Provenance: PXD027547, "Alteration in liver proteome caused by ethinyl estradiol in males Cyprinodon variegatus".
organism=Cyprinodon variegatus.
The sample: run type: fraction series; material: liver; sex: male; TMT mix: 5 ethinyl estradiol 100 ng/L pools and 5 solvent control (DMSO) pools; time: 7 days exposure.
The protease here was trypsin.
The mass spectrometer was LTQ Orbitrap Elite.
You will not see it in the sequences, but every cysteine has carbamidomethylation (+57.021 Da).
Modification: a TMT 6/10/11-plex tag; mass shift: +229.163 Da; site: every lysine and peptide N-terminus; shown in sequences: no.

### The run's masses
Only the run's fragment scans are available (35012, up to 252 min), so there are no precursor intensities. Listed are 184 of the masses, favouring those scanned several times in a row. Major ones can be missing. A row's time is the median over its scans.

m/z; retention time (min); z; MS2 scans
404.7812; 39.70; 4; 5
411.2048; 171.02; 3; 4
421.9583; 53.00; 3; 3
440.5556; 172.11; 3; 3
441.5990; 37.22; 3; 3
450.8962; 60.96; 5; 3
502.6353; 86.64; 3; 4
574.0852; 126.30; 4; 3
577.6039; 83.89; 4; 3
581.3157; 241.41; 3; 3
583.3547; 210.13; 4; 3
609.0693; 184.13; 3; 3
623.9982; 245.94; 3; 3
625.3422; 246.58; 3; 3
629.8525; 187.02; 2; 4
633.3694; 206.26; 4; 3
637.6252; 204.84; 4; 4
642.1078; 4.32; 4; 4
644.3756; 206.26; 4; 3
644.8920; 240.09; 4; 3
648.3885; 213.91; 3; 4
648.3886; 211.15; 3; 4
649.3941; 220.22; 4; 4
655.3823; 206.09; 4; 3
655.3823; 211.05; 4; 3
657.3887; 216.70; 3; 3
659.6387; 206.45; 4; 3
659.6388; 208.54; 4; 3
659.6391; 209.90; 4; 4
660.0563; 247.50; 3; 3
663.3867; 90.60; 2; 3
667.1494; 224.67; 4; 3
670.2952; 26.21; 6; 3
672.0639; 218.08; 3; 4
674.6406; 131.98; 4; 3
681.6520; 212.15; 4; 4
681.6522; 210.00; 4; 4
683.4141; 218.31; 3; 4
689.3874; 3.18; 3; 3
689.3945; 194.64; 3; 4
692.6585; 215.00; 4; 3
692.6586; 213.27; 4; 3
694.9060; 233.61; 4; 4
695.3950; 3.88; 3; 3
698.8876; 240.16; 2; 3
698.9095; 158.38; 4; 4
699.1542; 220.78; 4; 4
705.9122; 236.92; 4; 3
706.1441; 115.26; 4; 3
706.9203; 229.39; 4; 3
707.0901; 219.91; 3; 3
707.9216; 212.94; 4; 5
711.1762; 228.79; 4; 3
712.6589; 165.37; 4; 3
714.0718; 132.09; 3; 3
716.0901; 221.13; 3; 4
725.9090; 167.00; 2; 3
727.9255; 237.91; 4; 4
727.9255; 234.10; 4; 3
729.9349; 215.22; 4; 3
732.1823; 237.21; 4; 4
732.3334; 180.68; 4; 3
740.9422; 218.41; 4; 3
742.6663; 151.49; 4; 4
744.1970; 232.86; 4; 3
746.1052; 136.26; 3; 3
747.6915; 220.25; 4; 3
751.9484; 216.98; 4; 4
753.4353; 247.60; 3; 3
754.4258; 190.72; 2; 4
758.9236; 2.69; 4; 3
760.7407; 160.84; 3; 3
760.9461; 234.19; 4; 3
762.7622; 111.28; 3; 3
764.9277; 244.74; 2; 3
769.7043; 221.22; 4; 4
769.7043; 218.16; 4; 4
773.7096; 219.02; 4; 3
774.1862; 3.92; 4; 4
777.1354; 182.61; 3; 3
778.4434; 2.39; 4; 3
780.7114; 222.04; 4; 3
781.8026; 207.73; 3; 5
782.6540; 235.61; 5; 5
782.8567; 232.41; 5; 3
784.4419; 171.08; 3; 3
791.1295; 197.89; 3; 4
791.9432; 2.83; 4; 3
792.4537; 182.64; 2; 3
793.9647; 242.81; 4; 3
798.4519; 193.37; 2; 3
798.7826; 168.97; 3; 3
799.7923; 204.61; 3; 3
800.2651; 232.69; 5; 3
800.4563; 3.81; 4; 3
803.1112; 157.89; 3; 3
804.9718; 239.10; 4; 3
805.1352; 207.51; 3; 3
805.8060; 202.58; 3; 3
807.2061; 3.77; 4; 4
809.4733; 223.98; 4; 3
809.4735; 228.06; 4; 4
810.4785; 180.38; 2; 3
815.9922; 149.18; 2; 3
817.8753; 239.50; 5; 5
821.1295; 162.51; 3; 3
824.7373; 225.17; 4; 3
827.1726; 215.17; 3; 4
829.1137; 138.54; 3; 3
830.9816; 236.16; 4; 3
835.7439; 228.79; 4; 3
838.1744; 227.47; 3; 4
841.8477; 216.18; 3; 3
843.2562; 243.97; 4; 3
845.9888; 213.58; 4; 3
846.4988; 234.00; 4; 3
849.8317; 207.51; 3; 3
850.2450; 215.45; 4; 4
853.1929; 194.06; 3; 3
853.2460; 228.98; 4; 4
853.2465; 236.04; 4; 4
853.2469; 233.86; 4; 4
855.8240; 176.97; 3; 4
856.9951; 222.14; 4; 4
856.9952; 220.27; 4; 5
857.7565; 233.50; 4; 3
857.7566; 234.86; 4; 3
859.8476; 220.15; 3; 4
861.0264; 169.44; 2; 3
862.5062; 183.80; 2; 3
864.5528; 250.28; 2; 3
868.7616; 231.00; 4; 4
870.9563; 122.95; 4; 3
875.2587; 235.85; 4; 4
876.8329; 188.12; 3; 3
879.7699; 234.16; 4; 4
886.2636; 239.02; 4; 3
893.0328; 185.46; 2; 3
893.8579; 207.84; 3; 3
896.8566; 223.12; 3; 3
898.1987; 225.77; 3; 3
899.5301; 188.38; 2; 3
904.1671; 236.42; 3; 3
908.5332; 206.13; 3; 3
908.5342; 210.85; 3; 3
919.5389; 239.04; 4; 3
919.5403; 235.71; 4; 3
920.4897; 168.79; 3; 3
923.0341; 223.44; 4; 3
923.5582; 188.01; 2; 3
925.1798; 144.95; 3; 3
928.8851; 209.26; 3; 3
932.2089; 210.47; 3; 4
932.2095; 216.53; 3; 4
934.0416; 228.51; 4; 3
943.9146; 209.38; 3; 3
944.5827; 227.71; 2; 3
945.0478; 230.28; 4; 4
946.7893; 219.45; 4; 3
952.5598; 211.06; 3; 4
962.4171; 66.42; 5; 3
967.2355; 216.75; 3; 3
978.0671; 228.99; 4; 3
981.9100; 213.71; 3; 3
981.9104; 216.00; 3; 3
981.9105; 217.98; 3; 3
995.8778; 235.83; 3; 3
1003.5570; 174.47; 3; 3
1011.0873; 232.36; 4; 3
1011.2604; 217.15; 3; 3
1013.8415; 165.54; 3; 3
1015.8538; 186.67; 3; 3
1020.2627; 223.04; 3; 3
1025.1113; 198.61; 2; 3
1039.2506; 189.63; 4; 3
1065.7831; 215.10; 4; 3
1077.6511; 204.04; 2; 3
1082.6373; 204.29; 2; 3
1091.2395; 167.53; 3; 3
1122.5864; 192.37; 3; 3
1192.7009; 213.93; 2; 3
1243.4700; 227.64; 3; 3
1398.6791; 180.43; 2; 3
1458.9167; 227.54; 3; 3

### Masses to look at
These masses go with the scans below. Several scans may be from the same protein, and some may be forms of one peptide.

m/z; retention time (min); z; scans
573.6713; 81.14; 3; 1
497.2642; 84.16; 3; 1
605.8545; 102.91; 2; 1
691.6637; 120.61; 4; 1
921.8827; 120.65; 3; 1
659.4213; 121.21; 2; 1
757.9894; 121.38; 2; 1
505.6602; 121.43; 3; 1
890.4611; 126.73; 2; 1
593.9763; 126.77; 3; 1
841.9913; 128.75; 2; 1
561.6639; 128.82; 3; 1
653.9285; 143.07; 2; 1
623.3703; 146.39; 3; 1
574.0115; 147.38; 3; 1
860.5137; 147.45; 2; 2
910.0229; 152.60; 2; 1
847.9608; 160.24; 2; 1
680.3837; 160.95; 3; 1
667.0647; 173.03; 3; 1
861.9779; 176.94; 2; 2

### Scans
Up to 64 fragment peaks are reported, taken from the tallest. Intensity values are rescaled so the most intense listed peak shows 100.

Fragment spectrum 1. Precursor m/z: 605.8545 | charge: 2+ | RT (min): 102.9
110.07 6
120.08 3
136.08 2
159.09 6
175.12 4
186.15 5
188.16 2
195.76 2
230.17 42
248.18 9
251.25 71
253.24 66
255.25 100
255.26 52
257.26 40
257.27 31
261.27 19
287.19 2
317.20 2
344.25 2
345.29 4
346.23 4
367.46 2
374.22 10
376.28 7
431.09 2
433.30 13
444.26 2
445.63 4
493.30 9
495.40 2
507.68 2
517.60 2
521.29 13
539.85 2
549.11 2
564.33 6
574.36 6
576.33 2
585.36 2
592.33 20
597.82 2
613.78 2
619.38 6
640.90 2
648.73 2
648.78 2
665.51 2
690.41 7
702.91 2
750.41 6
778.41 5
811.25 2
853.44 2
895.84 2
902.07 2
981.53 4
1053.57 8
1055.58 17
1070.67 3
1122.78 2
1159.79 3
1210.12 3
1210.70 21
Peak labels: [(376.28, "y1 +K"), (433.30, "y2 +G"), (619.38, "y3 +W"), (690.41, "y4 +A"), (287.19, "b1 +G"), (374.22, "b2 +S"), (521.29, "b3 +F"), (592.33, "b4 +A"), (778.41, "b5 +W"), (346.23, "a2"), (493.30, "a3"), (564.33, "a4"), (750.41, "a5"), (1210.70, "parent"), (120.08, "imm(F)"), (159.09, "imm(W)"), (230.17, "intact tag")]
Likeliest peptide: GSFAWGK
Match confidence: 99%
From: ATP binding cassette subfamily C member 2 (A0A3Q2CAE9)

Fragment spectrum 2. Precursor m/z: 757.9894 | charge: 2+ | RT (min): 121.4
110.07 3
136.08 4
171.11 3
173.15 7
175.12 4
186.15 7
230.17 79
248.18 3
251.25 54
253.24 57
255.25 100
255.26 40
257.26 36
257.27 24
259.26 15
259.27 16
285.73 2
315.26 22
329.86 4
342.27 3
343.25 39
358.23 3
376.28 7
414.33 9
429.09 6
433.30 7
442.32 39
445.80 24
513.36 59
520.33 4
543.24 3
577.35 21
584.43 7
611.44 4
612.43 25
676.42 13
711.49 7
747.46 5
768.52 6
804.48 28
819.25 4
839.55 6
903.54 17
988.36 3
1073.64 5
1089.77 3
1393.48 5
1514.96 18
Peak labels: [(376.28, "y1 +K"), (433.30, "y2 +G"), (520.33, "y3 +S"), (577.35, "y4 +G"), (676.42, "y5 +V"), (747.46, "y6 +A"), (804.48, "y7 +G"), (903.54, "y8 +V"), (1073.64, "y10 +AV"), (343.25, "b1 +L"), (442.32, "b2 +V"), (513.36, "b3 +A"), (612.43, "b4 +V"), (711.49, "b5 +V"), (768.52, "b6 +G"), (839.55, "b7 +A"), (315.26, "a1"), (414.33, "a2"), (584.43, "a4"), (1514.96, "parent"), (230.17, "intact tag")]
Likeliest peptide: LVAVVGAVGSGK
Match confidence: 99%
From: ATP binding cassette subfamily C member 2 (A0A3Q2CAE9)

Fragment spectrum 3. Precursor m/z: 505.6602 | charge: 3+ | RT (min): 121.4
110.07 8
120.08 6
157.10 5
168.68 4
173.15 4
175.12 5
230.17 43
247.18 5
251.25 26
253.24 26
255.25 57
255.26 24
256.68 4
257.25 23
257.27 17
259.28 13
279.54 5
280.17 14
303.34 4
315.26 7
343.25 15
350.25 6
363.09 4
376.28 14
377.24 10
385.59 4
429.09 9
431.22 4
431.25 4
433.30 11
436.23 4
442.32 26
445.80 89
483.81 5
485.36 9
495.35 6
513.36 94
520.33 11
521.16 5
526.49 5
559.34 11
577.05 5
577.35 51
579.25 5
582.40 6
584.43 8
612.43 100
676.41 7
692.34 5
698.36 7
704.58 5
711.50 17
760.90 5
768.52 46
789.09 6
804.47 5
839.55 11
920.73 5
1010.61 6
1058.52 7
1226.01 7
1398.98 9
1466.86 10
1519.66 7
Same neutral mass as scan 2, in a different charge state and at about the same time. The peaks in common include that scan's b5, b6, b7, y1, y2, y3, y4 and y5.
Peak labels: [(376.28, "y1 +K"), (433.30, "y2 +G"), (520.33, "y3 +S"), (577.35, "y4 +G"), (676.41, "y5 +V"), (343.25, "b1 +L"), (442.32, "b2 +V"), (513.36, "b3 +A"), (612.43, "b4 +V"), (711.50, "b5 +V"), (768.52, "b6 +G"), (839.55, "b7 +A"), (559.34, "y4-H2O"), (280.17, "y4-H2O++"), (495.35, "b3-H2O"), (315.26, "a1"), (485.36, "a3"), (584.43, "a4"), (157.10, "VG internal"), (230.17, "intact tag")]
Likeliest peptide: LVAVVGAVGSGK
Match confidence: 99%
From: ATP binding cassette subfamily C member 2 (A0A3Q2CAE9)

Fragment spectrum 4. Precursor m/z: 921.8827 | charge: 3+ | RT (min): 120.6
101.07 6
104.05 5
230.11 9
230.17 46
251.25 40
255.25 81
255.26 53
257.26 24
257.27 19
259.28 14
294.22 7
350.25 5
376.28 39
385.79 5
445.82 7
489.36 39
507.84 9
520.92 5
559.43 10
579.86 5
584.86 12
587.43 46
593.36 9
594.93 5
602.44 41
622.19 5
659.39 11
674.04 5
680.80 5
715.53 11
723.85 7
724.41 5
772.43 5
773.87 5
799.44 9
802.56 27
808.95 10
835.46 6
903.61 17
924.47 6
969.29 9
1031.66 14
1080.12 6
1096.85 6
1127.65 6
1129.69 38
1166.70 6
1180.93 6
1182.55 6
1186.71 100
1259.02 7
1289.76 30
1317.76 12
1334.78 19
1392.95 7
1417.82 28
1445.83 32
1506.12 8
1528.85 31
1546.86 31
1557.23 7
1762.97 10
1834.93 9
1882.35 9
Peak labels: [(376.28, "y1 +K"), (489.36, "y2 +L"), (602.44, "y3 +L"), (715.53, "y4 +L"), (802.56, "y5 +S"), (903.61, "y6 +T"), (1031.66, "y7 +Q"), (587.43, "b1 +K"), (294.22, "b1++"), (1129.69, "b7"), (1186.71, "b8 +G"), (1317.76, "b9 +M"), (659.39, "b9++"), (1445.83, "b10 +Q"), (1546.86, "b11 +T"), (584.86, "b8-H2O++"), (1528.85, "b11-H2O"), (808.95, "b12-NH3++"), (559.43, "a1"), (1289.76, "a9"), (1417.82, "a10"), (230.11, "QT internal"), (101.07, "imm(Q)"), (104.05, "imm(M)"), (230.17, "intact tag")]
Likeliest peptide: KPIGSTSGMQTSVQTSLLLK
Match confidence: 99%
From: Diphosphomevalonate decarboxylase (A0A3Q2DE61)

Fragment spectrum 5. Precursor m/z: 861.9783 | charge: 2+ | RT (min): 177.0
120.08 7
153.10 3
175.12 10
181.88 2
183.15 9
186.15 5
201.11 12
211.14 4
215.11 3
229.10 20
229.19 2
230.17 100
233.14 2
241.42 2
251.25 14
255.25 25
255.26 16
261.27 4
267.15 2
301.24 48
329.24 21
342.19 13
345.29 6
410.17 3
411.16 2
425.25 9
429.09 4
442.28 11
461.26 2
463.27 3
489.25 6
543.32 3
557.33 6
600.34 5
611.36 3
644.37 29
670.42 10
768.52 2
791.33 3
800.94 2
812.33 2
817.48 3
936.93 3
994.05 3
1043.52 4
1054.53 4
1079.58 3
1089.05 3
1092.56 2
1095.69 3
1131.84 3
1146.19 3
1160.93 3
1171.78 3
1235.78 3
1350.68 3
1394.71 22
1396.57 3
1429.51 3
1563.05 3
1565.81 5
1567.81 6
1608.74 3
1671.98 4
Peak labels: [(175.12, "y1 +R"), (442.28, "y4 +PIG"), (543.32, "y5 +T"), (644.37, "y6 +T"), (1394.71, "y12"), (329.24, "b1 +V"), (557.33, "b3 +PM"), (670.42, "b4 +L"), (817.48, "b5 +F"), (1079.58, "b7 +FD"), (215.11, "y2-NH3"), (425.25, "y4-NH3"), (301.24, "a1"), (342.19, "PML internal"), (410.17, "FFD internal"), (489.25, "PMLF internal"), (120.08, "imm(F)"), (230.17, "intact tag")]
Likeliest peptide: VPMLFFDTTPIGR
Match confidence: 99%
From: ATP binding cassette subfamily C member 2 (A0A3Q2CAE9)

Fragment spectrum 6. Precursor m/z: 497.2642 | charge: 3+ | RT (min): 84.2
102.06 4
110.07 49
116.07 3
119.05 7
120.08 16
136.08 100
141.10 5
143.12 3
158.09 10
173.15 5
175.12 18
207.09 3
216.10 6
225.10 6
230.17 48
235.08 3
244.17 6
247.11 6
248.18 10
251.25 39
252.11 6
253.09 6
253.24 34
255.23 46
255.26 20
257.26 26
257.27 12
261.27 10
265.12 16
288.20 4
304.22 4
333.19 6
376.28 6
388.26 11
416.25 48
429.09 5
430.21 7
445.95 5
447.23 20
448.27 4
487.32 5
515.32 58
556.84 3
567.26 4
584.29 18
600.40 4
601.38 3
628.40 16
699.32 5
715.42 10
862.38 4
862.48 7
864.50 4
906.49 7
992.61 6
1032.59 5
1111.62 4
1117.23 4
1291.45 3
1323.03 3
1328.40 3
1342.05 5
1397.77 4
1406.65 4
Peak labels: [(175.12, "y1 +R"), (333.19, "y3 +TG"), (447.23, "y4 +N"), (584.29, "y5 +H"), (699.32, "y6 +D"), (862.38, "y7 +Y"), (416.25, "b1 +W"), (515.32, "b2 +V"), (628.40, "b3 +I"), (906.49, "b5 +YD"), (158.09, "y1-NH3"), (430.21, "y4-NH3"), (567.26, "y5-NH3"), (388.26, "a1"), (487.32, "a2"), (600.40, "a3"), (216.10, "NT internal"), (225.10, "DH-CO internal"), (252.11, "HN internal"), (253.09, "DH internal"), (110.07, "imm(H)"), (136.08, "imm(Y)"), (230.17, "intact tag")]
Likeliest peptide: WVIYDHNTGR
Match confidence: 99%
From: Mammalian ependymin-related protein 1 (A0A3Q2CS84)

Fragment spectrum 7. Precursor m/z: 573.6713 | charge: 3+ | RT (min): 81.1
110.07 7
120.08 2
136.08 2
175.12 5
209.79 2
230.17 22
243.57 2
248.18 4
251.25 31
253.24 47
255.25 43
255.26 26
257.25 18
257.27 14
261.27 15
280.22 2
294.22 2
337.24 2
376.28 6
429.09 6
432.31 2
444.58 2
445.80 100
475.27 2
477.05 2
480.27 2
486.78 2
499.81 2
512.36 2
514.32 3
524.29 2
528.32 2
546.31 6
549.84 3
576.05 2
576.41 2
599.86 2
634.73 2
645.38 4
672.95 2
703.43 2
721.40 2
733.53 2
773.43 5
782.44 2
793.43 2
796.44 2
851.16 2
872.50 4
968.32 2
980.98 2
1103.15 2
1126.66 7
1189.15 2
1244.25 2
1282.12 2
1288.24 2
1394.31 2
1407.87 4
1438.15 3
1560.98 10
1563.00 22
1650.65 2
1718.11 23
Peak labels: [(175.12, "y1 +R"), (721.40, "y7"), (294.22, "b1++ +K"), (499.81, "b5++"), (528.32, "b6++ +G"), (1126.66, "b7 +A"), (120.08, "imm(F)"), (230.17, "intact tag")]
Likeliest peptide: KNPEAGAAFLSR
Match confidence: 90%
From: ATP binding cassette subfamily C member 2 (A0A3Q2CAE9)

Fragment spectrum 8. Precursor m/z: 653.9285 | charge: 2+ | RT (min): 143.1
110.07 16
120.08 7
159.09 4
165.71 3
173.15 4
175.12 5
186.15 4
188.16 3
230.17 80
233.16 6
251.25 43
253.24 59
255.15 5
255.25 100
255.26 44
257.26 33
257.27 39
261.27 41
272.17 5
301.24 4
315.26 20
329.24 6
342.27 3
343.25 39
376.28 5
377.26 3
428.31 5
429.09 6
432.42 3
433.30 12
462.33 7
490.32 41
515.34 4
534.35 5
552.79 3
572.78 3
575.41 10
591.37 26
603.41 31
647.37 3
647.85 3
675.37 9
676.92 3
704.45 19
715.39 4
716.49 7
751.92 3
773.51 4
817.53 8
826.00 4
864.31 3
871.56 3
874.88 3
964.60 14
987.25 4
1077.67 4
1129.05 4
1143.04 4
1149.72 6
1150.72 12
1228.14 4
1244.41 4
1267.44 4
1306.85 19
Peak labels: [(376.28, "y1 +K"), (433.30, "y2 +G"), (534.35, "y3 +T"), (591.37, "y4 +G"), (704.45, "y5 +L"), (817.53, "y6 +L"), (964.60, "y7 +F"), (343.25, "b1 +L"), (490.32, "b2 +F"), (603.41, "b3 +L"), (716.49, "b4 +L"), (773.51, "b5 +G"), (315.26, "a1"), (462.33, "a2"), (575.41, "a3"), (1306.85, "parent"), (120.08, "imm(F)"), (230.17, "intact tag")]
Likeliest peptide: LFLLGTGK
Match confidence: 99%
From: Hexosyltransferase (A0A3Q2DU33)

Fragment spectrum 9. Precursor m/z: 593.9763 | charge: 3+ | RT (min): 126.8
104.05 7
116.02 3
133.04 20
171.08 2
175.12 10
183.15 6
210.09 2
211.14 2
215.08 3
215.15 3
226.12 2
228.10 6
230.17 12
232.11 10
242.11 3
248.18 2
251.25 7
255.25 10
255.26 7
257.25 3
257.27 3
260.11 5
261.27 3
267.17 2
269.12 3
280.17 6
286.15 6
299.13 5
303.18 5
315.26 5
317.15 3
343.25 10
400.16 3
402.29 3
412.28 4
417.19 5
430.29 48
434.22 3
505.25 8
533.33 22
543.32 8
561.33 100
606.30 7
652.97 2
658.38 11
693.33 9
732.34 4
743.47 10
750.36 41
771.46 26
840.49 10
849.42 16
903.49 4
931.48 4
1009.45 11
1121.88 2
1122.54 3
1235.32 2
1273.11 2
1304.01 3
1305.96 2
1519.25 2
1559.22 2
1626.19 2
Peak labels: [(175.12, "y1 +R"), (303.18, "y2 +Q"), (434.22, "y3 +M"), (505.25, "y4 +A"), (606.30, "y5 +T"), (693.33, "y6 +S"), (750.36, "y7 +G"), (849.42, "y8 +V"), (1009.45, "y9 +C"), (1122.54, "y10 +L"), (343.25, "b1 +L"), (430.29, "b2 +S"), (561.33, "b3 +M"), (658.38, "b4 +P"), (771.46, "b5 +L"), (931.48, "b6 +C"), (286.15, "y2-NH3"), (417.19, "y3-NH3"), (732.34, "y7-H2O"), (412.28, "b2-H2O"), (543.32, "b3-H2O"), (315.26, "a1"), (402.29, "a2"), (533.33, "a3"), (743.47, "a5"), (903.49, "a6"), (183.15, "PL-CO internal"), (211.14, "PL internal"), (232.11, "CV-CO internal"), (260.11, "CV internal"), (317.15, "GSTA internal"), (104.05, "imm(M)"), (133.04, "imm(C(cam))"), (230.17, "intact tag")]
Likeliest peptide: LSMPLCVGSTAMQR
Match confidence: 99%
From: (S)-2-hydroxy-acid oxidase (A0A3Q2CDN7)

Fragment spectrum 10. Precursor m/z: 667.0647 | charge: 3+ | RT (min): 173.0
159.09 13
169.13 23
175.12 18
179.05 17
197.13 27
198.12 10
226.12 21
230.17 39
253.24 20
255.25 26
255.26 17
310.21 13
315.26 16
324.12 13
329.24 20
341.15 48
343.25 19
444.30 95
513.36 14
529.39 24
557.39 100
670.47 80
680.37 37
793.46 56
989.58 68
Peak labels: [(175.12, "y1 +R"), (680.37, "y6"), (793.46, "y7 +L"), (989.58, "y9 +PV"), (343.25, "b1 +L"), (444.30, "b2 +T"), (557.39, "b3 +I"), (670.47, "b4 +I"), (315.26, "a1"), (529.39, "a3"), (169.13, "PV-CO internal"), (197.13, "PV internal"), (198.12, "PQ-CO internal"), (226.12, "PQ internal"), (310.21, "PVL internal"), (341.15, "PQD internal"), (230.17, "intact tag")]
Likeliest peptide: LTIIPQDPVLFSGTLR
Match confidence: 99%
From: ATP binding cassette subfamily C member 2 (A0A3Q2CAE9)

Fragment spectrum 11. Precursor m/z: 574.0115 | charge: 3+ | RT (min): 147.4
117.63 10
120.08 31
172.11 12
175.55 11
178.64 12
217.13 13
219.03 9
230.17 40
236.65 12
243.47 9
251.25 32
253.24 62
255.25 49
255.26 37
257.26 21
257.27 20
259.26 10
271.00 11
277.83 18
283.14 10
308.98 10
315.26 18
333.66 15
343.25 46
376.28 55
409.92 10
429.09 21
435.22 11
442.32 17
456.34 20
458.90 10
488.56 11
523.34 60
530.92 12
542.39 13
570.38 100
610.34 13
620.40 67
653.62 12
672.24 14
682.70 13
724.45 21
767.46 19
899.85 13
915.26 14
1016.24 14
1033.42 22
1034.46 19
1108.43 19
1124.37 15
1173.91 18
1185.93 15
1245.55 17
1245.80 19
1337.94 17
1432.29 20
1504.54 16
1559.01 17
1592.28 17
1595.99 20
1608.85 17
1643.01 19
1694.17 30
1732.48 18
Peak labels: [(376.28, "y1 +K"), (523.34, "y2 +F"), (620.40, "y3 +P"), (767.46, "y4 +F"), (343.25, "b1 +L"), (456.34, "b2 +I"), (570.38, "b3 +N"), (724.45, "b5 +PG"), (315.26, "a1"), (542.39, "a3"), (283.14, "PGQ internal"), (120.08, "imm(F)"), (230.17, "intact tag")]
Likeliest peptide: LINPGQTFPFK
Match confidence: 99%
From: Deoxyribonuclease-2-alpha (A0A3Q2EH83)

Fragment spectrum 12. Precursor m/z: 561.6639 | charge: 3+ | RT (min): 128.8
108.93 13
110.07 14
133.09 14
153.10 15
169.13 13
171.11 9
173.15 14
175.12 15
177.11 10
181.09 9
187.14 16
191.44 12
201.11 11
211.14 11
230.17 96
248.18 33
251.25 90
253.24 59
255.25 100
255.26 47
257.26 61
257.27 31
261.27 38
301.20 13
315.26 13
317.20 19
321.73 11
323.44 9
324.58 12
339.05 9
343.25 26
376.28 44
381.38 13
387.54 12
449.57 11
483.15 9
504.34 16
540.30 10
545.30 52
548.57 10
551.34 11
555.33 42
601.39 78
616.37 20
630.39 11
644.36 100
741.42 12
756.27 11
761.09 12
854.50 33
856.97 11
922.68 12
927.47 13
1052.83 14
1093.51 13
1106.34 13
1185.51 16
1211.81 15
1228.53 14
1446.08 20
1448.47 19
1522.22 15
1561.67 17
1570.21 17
Peak labels: [(376.28, "y1 +K"), (504.34, "y2 +Q"), (601.39, "y3 +P"), (301.20, "y3++"), (317.20, "b1 +S"), (545.30, "b3 +PM"), (644.36, "b4 +V"), (741.42, "b5 +P"), (854.50, "b6 +L"), (616.37, "a4"), (230.17, "intact tag")]
Likeliest peptide: SPMVPLPMPQK
Match confidence: 99%
From: Carnitine O-acetyltransferase (A0A3Q2E176)

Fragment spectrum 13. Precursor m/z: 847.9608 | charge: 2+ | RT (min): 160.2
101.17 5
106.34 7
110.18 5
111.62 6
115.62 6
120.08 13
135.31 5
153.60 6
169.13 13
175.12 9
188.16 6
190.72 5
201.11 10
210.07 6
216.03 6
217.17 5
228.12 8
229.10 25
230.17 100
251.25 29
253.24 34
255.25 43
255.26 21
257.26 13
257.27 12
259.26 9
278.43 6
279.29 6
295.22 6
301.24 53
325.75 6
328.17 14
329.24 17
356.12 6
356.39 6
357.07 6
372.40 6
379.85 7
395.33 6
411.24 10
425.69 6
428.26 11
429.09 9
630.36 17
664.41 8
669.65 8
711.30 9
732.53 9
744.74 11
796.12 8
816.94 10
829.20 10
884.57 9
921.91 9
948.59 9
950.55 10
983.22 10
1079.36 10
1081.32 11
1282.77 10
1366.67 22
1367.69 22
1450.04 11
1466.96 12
Peak labels: [(175.12, "y1 +R"), (428.26, "y4 +PVG"), (630.36, "y6 +TT"), (1366.67, "y12"), (329.24, "b1 +V"), (411.24, "y4-NH3"), (301.24, "a1"), (120.08, "imm(F)"), (230.17, "intact tag"), (1367.69, "y12 isotope")]
Likeliest peptide: VPMVFFDTTPVGR
Match confidence: 75%
Other candidates: none of these (confidence 25%)
From: a variant or close relative of ATP binding cassette subfamily C member 2 (A0A3Q2CAE9), if the peptide is right

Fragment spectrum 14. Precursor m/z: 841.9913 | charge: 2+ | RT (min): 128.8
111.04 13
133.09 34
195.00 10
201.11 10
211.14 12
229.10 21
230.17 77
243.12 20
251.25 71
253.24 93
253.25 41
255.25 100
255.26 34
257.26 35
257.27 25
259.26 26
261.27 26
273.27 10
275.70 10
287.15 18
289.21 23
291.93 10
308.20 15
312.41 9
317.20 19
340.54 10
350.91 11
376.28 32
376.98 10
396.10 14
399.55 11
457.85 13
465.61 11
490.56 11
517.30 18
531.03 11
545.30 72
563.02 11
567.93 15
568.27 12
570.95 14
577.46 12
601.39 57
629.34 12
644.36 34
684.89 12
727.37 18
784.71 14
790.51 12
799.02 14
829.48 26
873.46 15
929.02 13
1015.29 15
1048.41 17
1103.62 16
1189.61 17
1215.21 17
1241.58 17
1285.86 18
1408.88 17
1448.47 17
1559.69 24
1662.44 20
Same neutral mass as scan 12, at another charge and at about the same time. The peaks in common include scan 12's b1, b3, b4, y1 and y3.
Peak labels: [(376.28, "y1 +K"), (601.39, "y3 +PQ"), (829.48, "y5 +PM"), (317.20, "b1 +S"), (545.30, "b3 +PM"), (644.36, "b4 +V"), (289.21, "a1"), (517.30, "a3"), (230.17, "intact tag")]
Likeliest peptide: SPMVPLPMPQK
Match confidence: 98%
From: Carnitine O-acetyltransferase (A0A3Q2E176)

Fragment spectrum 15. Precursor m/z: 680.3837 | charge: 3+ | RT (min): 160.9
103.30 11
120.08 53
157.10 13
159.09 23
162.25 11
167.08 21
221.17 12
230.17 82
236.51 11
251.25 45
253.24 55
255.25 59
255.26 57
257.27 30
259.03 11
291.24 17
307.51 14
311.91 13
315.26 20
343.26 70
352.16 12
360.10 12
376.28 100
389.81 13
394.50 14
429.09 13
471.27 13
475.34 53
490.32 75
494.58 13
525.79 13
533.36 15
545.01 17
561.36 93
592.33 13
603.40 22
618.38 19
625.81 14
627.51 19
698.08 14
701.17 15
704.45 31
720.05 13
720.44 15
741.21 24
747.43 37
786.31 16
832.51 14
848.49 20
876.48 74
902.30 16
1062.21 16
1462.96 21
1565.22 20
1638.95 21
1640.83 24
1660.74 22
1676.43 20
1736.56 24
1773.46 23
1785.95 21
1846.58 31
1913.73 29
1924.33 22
Peak labels: [(376.28, "y1 +K"), (475.34, "y2 +V"), (603.40, "y3 +Q"), (704.45, "y4 +T"), (832.51, "y5 +Q"), (343.26, "b1 +L"), (490.32, "b2 +F"), (561.36, "b3 +A"), (747.43, "b4 +W"), (876.48, "b5 +E"), (315.26, "a1"), (533.36, "a3"), (848.49, "a5"), (120.08, "imm(F)"), (159.09, "imm(W)"), (230.17, "intact tag")]
Likeliest peptide: LFAWEPSFQTQVK
Match confidence: 99%
From: ATP binding cassette subfamily C member 2 (A0A3Q2CAE9)

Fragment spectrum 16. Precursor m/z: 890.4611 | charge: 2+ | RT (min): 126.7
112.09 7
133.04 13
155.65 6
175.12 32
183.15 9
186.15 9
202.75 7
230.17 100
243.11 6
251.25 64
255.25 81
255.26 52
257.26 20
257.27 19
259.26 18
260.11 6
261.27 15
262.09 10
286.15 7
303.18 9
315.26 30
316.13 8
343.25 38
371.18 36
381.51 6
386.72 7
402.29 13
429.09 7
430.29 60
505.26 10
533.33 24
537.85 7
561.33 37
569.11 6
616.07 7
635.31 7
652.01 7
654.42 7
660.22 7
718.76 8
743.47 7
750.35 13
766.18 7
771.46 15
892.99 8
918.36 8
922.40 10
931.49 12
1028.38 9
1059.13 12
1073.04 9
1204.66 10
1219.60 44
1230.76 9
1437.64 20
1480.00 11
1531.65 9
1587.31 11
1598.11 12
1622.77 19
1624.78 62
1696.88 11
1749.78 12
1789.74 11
Same neutral mass as scan 9, at another charge and at about the same time. Shared peaks include that scan's b2, b3, b5, b6, y1, y2, y4 and y7.
Peak labels: [(175.12, "y1 +R"), (303.18, "y2 +Q"), (505.26, "y4 +AM"), (750.35, "y7 +GST"), (1219.60, "y11"), (343.25, "b1 +L"), (430.29, "b2 +S"), (561.33, "b3 +M"), (771.46, "b5 +PL"), (931.49, "b6 +C"), (286.15, "y2-NH3"), (315.26, "a1"), (402.29, "a2"), (533.33, "a3"), (743.47, "a5"), (316.13, "SMP internal"), (371.18, "PLC internal"), (112.09, "imm(R-NH3)"), (133.04, "imm(C(cam))"), (230.17, "intact tag")]
Likeliest peptide: LSMPLCVGSTAMQR
Match confidence: 99%
From: (S)-2-hydroxy-acid oxidase (A0A3Q2CDN7)

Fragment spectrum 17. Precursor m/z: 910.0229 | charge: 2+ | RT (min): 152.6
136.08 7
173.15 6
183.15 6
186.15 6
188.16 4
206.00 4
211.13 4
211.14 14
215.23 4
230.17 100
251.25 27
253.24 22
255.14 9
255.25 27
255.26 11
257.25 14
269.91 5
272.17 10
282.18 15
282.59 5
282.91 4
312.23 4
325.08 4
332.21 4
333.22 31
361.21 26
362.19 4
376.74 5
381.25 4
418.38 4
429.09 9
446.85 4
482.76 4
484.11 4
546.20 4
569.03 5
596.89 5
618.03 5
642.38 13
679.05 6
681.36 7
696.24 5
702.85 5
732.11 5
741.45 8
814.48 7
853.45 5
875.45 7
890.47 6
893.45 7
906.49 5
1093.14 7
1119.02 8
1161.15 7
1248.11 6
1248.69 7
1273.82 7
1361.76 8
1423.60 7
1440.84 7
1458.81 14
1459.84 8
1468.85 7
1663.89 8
Peak labels: [(272.17, "y2 +PR"), (814.48, "y8"), (1248.69, "y12"), (1361.76, "y13 +L"), (1458.81, "y14 +P"), (361.21, "b1 +M"), (642.38, "b4 +PLA"), (741.45, "b5 +V"), (255.14, "y2-NH3"), (1440.84, "y14-H2O"), (333.22, "a1"), (282.18, "PLA internal"), (381.25, "PLAV internal"), (136.08, "imm(Y)"), (230.17, "intact tag")]
Likeliest peptide: MPLAVYTSTGLALPR
Match confidence: 99%
From: Carnitine O-acetyltransferase (A0A3Q2E176)

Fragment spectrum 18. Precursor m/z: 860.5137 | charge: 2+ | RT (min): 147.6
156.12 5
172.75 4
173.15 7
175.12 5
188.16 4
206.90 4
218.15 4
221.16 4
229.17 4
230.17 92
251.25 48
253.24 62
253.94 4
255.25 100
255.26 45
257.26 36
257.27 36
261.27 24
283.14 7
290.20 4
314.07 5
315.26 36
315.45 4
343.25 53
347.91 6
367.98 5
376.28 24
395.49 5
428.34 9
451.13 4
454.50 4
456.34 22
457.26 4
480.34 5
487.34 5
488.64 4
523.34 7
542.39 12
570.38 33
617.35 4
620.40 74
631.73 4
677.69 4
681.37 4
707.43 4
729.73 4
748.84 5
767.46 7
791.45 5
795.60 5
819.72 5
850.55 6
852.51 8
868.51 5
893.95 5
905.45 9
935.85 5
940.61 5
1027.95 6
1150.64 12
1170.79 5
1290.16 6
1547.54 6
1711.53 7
Same neutral mass as scan 11, at another charge and at about the same time. The peaks in common include scan 11's b1, b2, b3, y1, y2, y3 and y4.
Peak labels: [(376.28, "y1 +K"), (523.34, "y2 +F"), (620.40, "y3 +P"), (767.46, "y4 +F"), (868.51, "y5 +T"), (1150.64, "y8 +PGQ"), (343.25, "b1 +L"), (456.34, "b2 +I"), (570.38, "b3 +N"), (852.51, "b6 +PGQ"), (707.43, "b5-NH3"), (315.26, "a1"), (428.34, "a2"), (542.39, "a3"), (283.14, "PGQ internal"), (230.17, "intact tag")]
Likeliest peptide: LINPGQTFPFK
Match confidence: 99%
From: Deoxyribonuclease-2-alpha (A0A3Q2EH83)

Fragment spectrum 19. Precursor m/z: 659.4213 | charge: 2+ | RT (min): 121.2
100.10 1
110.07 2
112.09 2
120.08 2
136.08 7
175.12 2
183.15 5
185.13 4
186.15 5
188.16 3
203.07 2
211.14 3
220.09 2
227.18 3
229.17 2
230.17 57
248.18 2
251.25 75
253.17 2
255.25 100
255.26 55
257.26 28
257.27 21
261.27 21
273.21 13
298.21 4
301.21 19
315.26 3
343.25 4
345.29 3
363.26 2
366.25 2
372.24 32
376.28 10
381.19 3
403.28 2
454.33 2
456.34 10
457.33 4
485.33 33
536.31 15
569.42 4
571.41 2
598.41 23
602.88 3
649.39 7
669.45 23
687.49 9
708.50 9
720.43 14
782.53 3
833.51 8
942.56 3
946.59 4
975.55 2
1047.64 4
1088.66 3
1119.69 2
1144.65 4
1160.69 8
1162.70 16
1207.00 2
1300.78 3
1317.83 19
Peak labels: [(376.28, "y1 +K"), (536.31, "y2 +C"), (649.39, "y3 +L"), (720.43, "y4 +A"), (833.51, "y5 +L"), (946.59, "y6 +L"), (301.21, "b1 +A"), (372.24, "b2 +A"), (485.33, "b3 +L"), (598.41, "b4 +L"), (669.45, "b5 +A"), (782.53, "b6 +L"), (942.56, "b7 +C"), (273.21, "a1"), (457.33, "a3"), (1317.83, "parent"), (298.21, "ALL internal"), (230.17, "intact tag")]
Likeliest peptide: AALLALCK
Match confidence: 99%
From: Annexin (A0A3Q2CCN7)

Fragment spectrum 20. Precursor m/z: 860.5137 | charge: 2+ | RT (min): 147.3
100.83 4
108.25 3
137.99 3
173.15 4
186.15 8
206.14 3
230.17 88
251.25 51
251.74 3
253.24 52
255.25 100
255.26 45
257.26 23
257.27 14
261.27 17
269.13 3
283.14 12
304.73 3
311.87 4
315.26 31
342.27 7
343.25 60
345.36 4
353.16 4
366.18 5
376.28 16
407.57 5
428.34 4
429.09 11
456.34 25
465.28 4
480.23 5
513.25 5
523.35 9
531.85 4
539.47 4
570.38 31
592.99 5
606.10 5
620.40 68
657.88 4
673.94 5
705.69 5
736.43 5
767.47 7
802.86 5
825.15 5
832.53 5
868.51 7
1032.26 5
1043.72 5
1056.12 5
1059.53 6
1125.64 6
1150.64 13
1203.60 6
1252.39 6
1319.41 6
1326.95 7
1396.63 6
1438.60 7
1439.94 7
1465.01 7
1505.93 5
Same precursor as scan 18 and at about the same time. Shared peaks include that scan's b2, b3, y1, y2, y3, y4, y5 and y8.
Peak labels: [(376.28, "y1 +K"), (523.35, "y2 +F"), (620.40, "y3 +P"), (767.47, "y4 +F"), (868.51, "y5 +T"), (1150.64, "y8 +PGQ"), (343.25, "b1 +L"), (456.34, "b2 +I"), (570.38, "b3 +N"), (315.26, "a1"), (428.34, "a2"), (269.13, "NPG internal"), (283.14, "PGQ internal"), (230.17, "intact tag")]
Likeliest peptide: LINPGQTFPFK
Match confidence: 99%
From: Deoxyribonuclease-2-alpha (A0A3Q2EH83)

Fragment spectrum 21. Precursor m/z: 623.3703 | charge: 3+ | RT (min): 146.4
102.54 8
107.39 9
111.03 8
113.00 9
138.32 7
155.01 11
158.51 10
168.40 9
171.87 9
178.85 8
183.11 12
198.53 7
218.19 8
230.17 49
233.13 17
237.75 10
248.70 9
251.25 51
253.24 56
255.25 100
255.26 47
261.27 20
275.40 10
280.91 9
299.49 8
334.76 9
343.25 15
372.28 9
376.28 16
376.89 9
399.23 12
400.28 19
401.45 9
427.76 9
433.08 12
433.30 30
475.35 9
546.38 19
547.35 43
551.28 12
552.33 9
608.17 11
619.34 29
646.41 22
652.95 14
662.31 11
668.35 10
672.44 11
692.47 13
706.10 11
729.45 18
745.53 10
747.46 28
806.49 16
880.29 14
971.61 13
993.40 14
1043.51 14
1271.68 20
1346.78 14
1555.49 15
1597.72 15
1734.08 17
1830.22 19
Peak labels: [(376.28, "y1 +K"), (433.30, "y2 +G"), (546.38, "y3 +L"), (806.49, "y5 +PY"), (400.28, "b2 +AV"), (547.35, "b3 +F"), (646.41, "b4 +V"), (747.46, "b5 +T"), (729.45, "b5-H2O"), (372.28, "a2"), (230.17, "intact tag")]
Likeliest peptide: AVFVTVDTPYLGK
Match confidence: 99%
From: (S)-2-hydroxy-acid oxidase (A0A3Q2CDN7)

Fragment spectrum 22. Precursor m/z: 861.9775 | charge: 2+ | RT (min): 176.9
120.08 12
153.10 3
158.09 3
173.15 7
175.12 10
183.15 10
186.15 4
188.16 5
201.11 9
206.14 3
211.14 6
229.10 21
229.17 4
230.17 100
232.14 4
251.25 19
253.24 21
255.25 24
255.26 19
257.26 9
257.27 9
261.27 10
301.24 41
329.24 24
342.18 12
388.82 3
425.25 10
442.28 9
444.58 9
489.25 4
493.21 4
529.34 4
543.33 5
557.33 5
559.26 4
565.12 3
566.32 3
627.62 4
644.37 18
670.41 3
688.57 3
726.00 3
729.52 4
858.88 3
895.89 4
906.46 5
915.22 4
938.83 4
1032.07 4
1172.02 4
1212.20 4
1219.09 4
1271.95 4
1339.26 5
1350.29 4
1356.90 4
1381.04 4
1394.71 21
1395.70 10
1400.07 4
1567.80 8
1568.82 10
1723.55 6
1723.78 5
The same precursor as scan 5 and at about the same time. Shared peaks include scan 5's b1, b3, b4, y1, y4, y5, y6 and y12.
Peak labels: [(175.12, "y1 +R"), (232.14, "y2 +G"), (442.28, "y4 +PI"), (543.33, "y5 +T"), (644.37, "y6 +T"), (906.46, "y8 +FD"), (1394.71, "y12"), (329.24, "b1 +V"), (557.33, "b3 +PM"), (670.41, "b4 +L"), (158.09, "y1-NH3"), (425.25, "y4-NH3"), (301.24, "a1"), (529.34, "a3"), (342.18, "PML internal"), (489.25, "PMLF internal"), (120.08, "imm(F)"), (230.17, "intact tag")]
Likeliest peptide: VPMLFFDTTPIGR
Match confidence: 99%
From: ATP binding cassette subfamily C member 2 (A0A3Q2CAE9)

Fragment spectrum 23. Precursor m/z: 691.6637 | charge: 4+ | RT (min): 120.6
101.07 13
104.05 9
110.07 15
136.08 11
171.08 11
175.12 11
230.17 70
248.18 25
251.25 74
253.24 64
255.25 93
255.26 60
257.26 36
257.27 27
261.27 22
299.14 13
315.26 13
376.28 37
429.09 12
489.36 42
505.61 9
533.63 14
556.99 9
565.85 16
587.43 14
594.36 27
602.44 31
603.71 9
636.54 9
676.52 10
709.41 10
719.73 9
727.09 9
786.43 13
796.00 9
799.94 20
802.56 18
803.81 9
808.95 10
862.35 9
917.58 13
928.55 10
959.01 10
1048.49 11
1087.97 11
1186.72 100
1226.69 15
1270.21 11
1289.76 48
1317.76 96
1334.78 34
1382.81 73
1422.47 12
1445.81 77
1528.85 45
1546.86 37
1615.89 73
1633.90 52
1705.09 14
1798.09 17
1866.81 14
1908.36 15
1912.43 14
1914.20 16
The same neutral mass as scan 4, at another charge and at about the same time. Recurring here: that scan's b8, b9, b10, b11, y1, y2, y3 and y5.
Peak labels: [(376.28, "y1 +K"), (489.36, "y2 +L"), (602.44, "y3 +L"), (802.56, "y5 +SL"), (587.43, "b1 +K"), (1186.72, "b8"), (1317.76, "b9 +M"), (1445.81, "b10 +Q"), (1546.86, "b11 +T"), (1633.90, "b12 +S"), (1528.85, "b11-H2O"), (1615.89, "b12-H2O"), (1289.76, "a9"), (101.07, "imm(Q)"), (104.05, "imm(M)"), (230.17, "intact tag")]
Likeliest peptide: KPIGSTSGMQTSVQTSLLLK
Match confidence: 99%
From: Diphosphomevalonate decarboxylase (A0A3Q2DE61)

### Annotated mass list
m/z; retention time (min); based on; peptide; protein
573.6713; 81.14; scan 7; KNPEAGAAFLSR; ATP binding cassette subfamily C member 2 (A0A3Q2CAE9)
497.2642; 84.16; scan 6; WVIYDHNTGR; Mammalian ependymin-related protein 1 (A0A3Q2CS84)
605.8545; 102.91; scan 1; GSFAWGK; ATP binding cassette subfamily C member 2 (A0A3Q2CAE9)
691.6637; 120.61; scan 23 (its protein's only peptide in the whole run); KPIGSTSGMQTSVQTSLLLK; Diphosphomevalonate decarboxylase (A0A3Q2DE61) (rests on one peptide)
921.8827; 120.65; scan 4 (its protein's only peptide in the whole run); KPIGSTSGMQTSVQTSLLLK; Diphosphomevalonate decarboxylase (A0A3Q2DE61) (rests on one peptide)
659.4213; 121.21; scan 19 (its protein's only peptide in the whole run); AALLALCK; Annexin (A0A3Q2CCN7) (rests on one peptide)
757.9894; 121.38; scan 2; LVAVVGAVGSGK; ATP binding cassette subfamily C member 2 (A0A3Q2CAE9)
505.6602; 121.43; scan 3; LVAVVGAVGSGK; ATP binding cassette subfamily C member 2 (A0A3Q2CAE9)
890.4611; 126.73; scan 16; LSMPLCVGSTAMQR; (S)-2-hydroxy-acid oxidase (A0A3Q2CDN7)
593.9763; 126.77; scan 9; LSMPLCVGSTAMQR; (S)-2-hydroxy-acid oxidase (A0A3Q2CDN7)
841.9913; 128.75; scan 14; SPMVPLPMPQK; Carnitine O-acetyltransferase (A0A3Q2E176)
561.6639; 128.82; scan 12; SPMVPLPMPQK; Carnitine O-acetyltransferase (A0A3Q2E176)
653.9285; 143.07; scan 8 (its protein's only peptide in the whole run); LFLLGTGK; Hexosyltransferase (A0A3Q2DU33) (rests on one peptide)
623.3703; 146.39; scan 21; AVFVTVDTPYLGK; (S)-2-hydroxy-acid oxidase (A0A3Q2CDN7)
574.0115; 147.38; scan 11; LINPGQTFPFK; Deoxyribonuclease-2-alpha (A0A3Q2EH83)
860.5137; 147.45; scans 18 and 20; LINPGQTFPFK; Deoxyribonuclease-2-alpha (A0A3Q2EH83)
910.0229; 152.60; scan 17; MPLAVYTSTGLALPR; Carnitine O-acetyltransferase (A0A3Q2E176)
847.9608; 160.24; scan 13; VPMVFFDTTPVGR (uncertain); a variant or close relative of ATP binding cassette subfamily C member 2 (A0A3Q2CAE9), if the peptide is right
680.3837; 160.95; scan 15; LFAWEPSFQTQVK; ATP binding cassette subfamily C member 2 (A0A3Q2CAE9)
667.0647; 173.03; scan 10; LTIIPQDPVLFSGTLR; ATP binding cassette subfamily C member 2 (A0A3Q2CAE9)
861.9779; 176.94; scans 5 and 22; VPMLFFDTTPIGR; ATP binding cassette subfamily C member 2 (A0A3Q2CAE9)

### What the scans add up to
- Scans 1, 2, 3, 5, 7, 10, 15 and 22: 6 peptides of ATP binding cassette subfamily C member 2 (A0A3Q2CAE9). These scans cover residues 208-219, 542-554, 670-676, 694-705, 1089-1101 and 1399-1414 of its 1568 residues. Scan 13 may belong here too.
- Scans 9, 16 and 21: 2 peptides of (S)-2-hydroxy-acid oxidase (A0A3Q2CDN7). These scans cover residues 71-84 and 159-171 of its 374 residues.
- Scans 12, 14 and 17: 2 peptides of Carnitine O-acetyltransferase (A0A3Q2E176). These scans cover residues 108-122 and 366-376 of its 573 residues.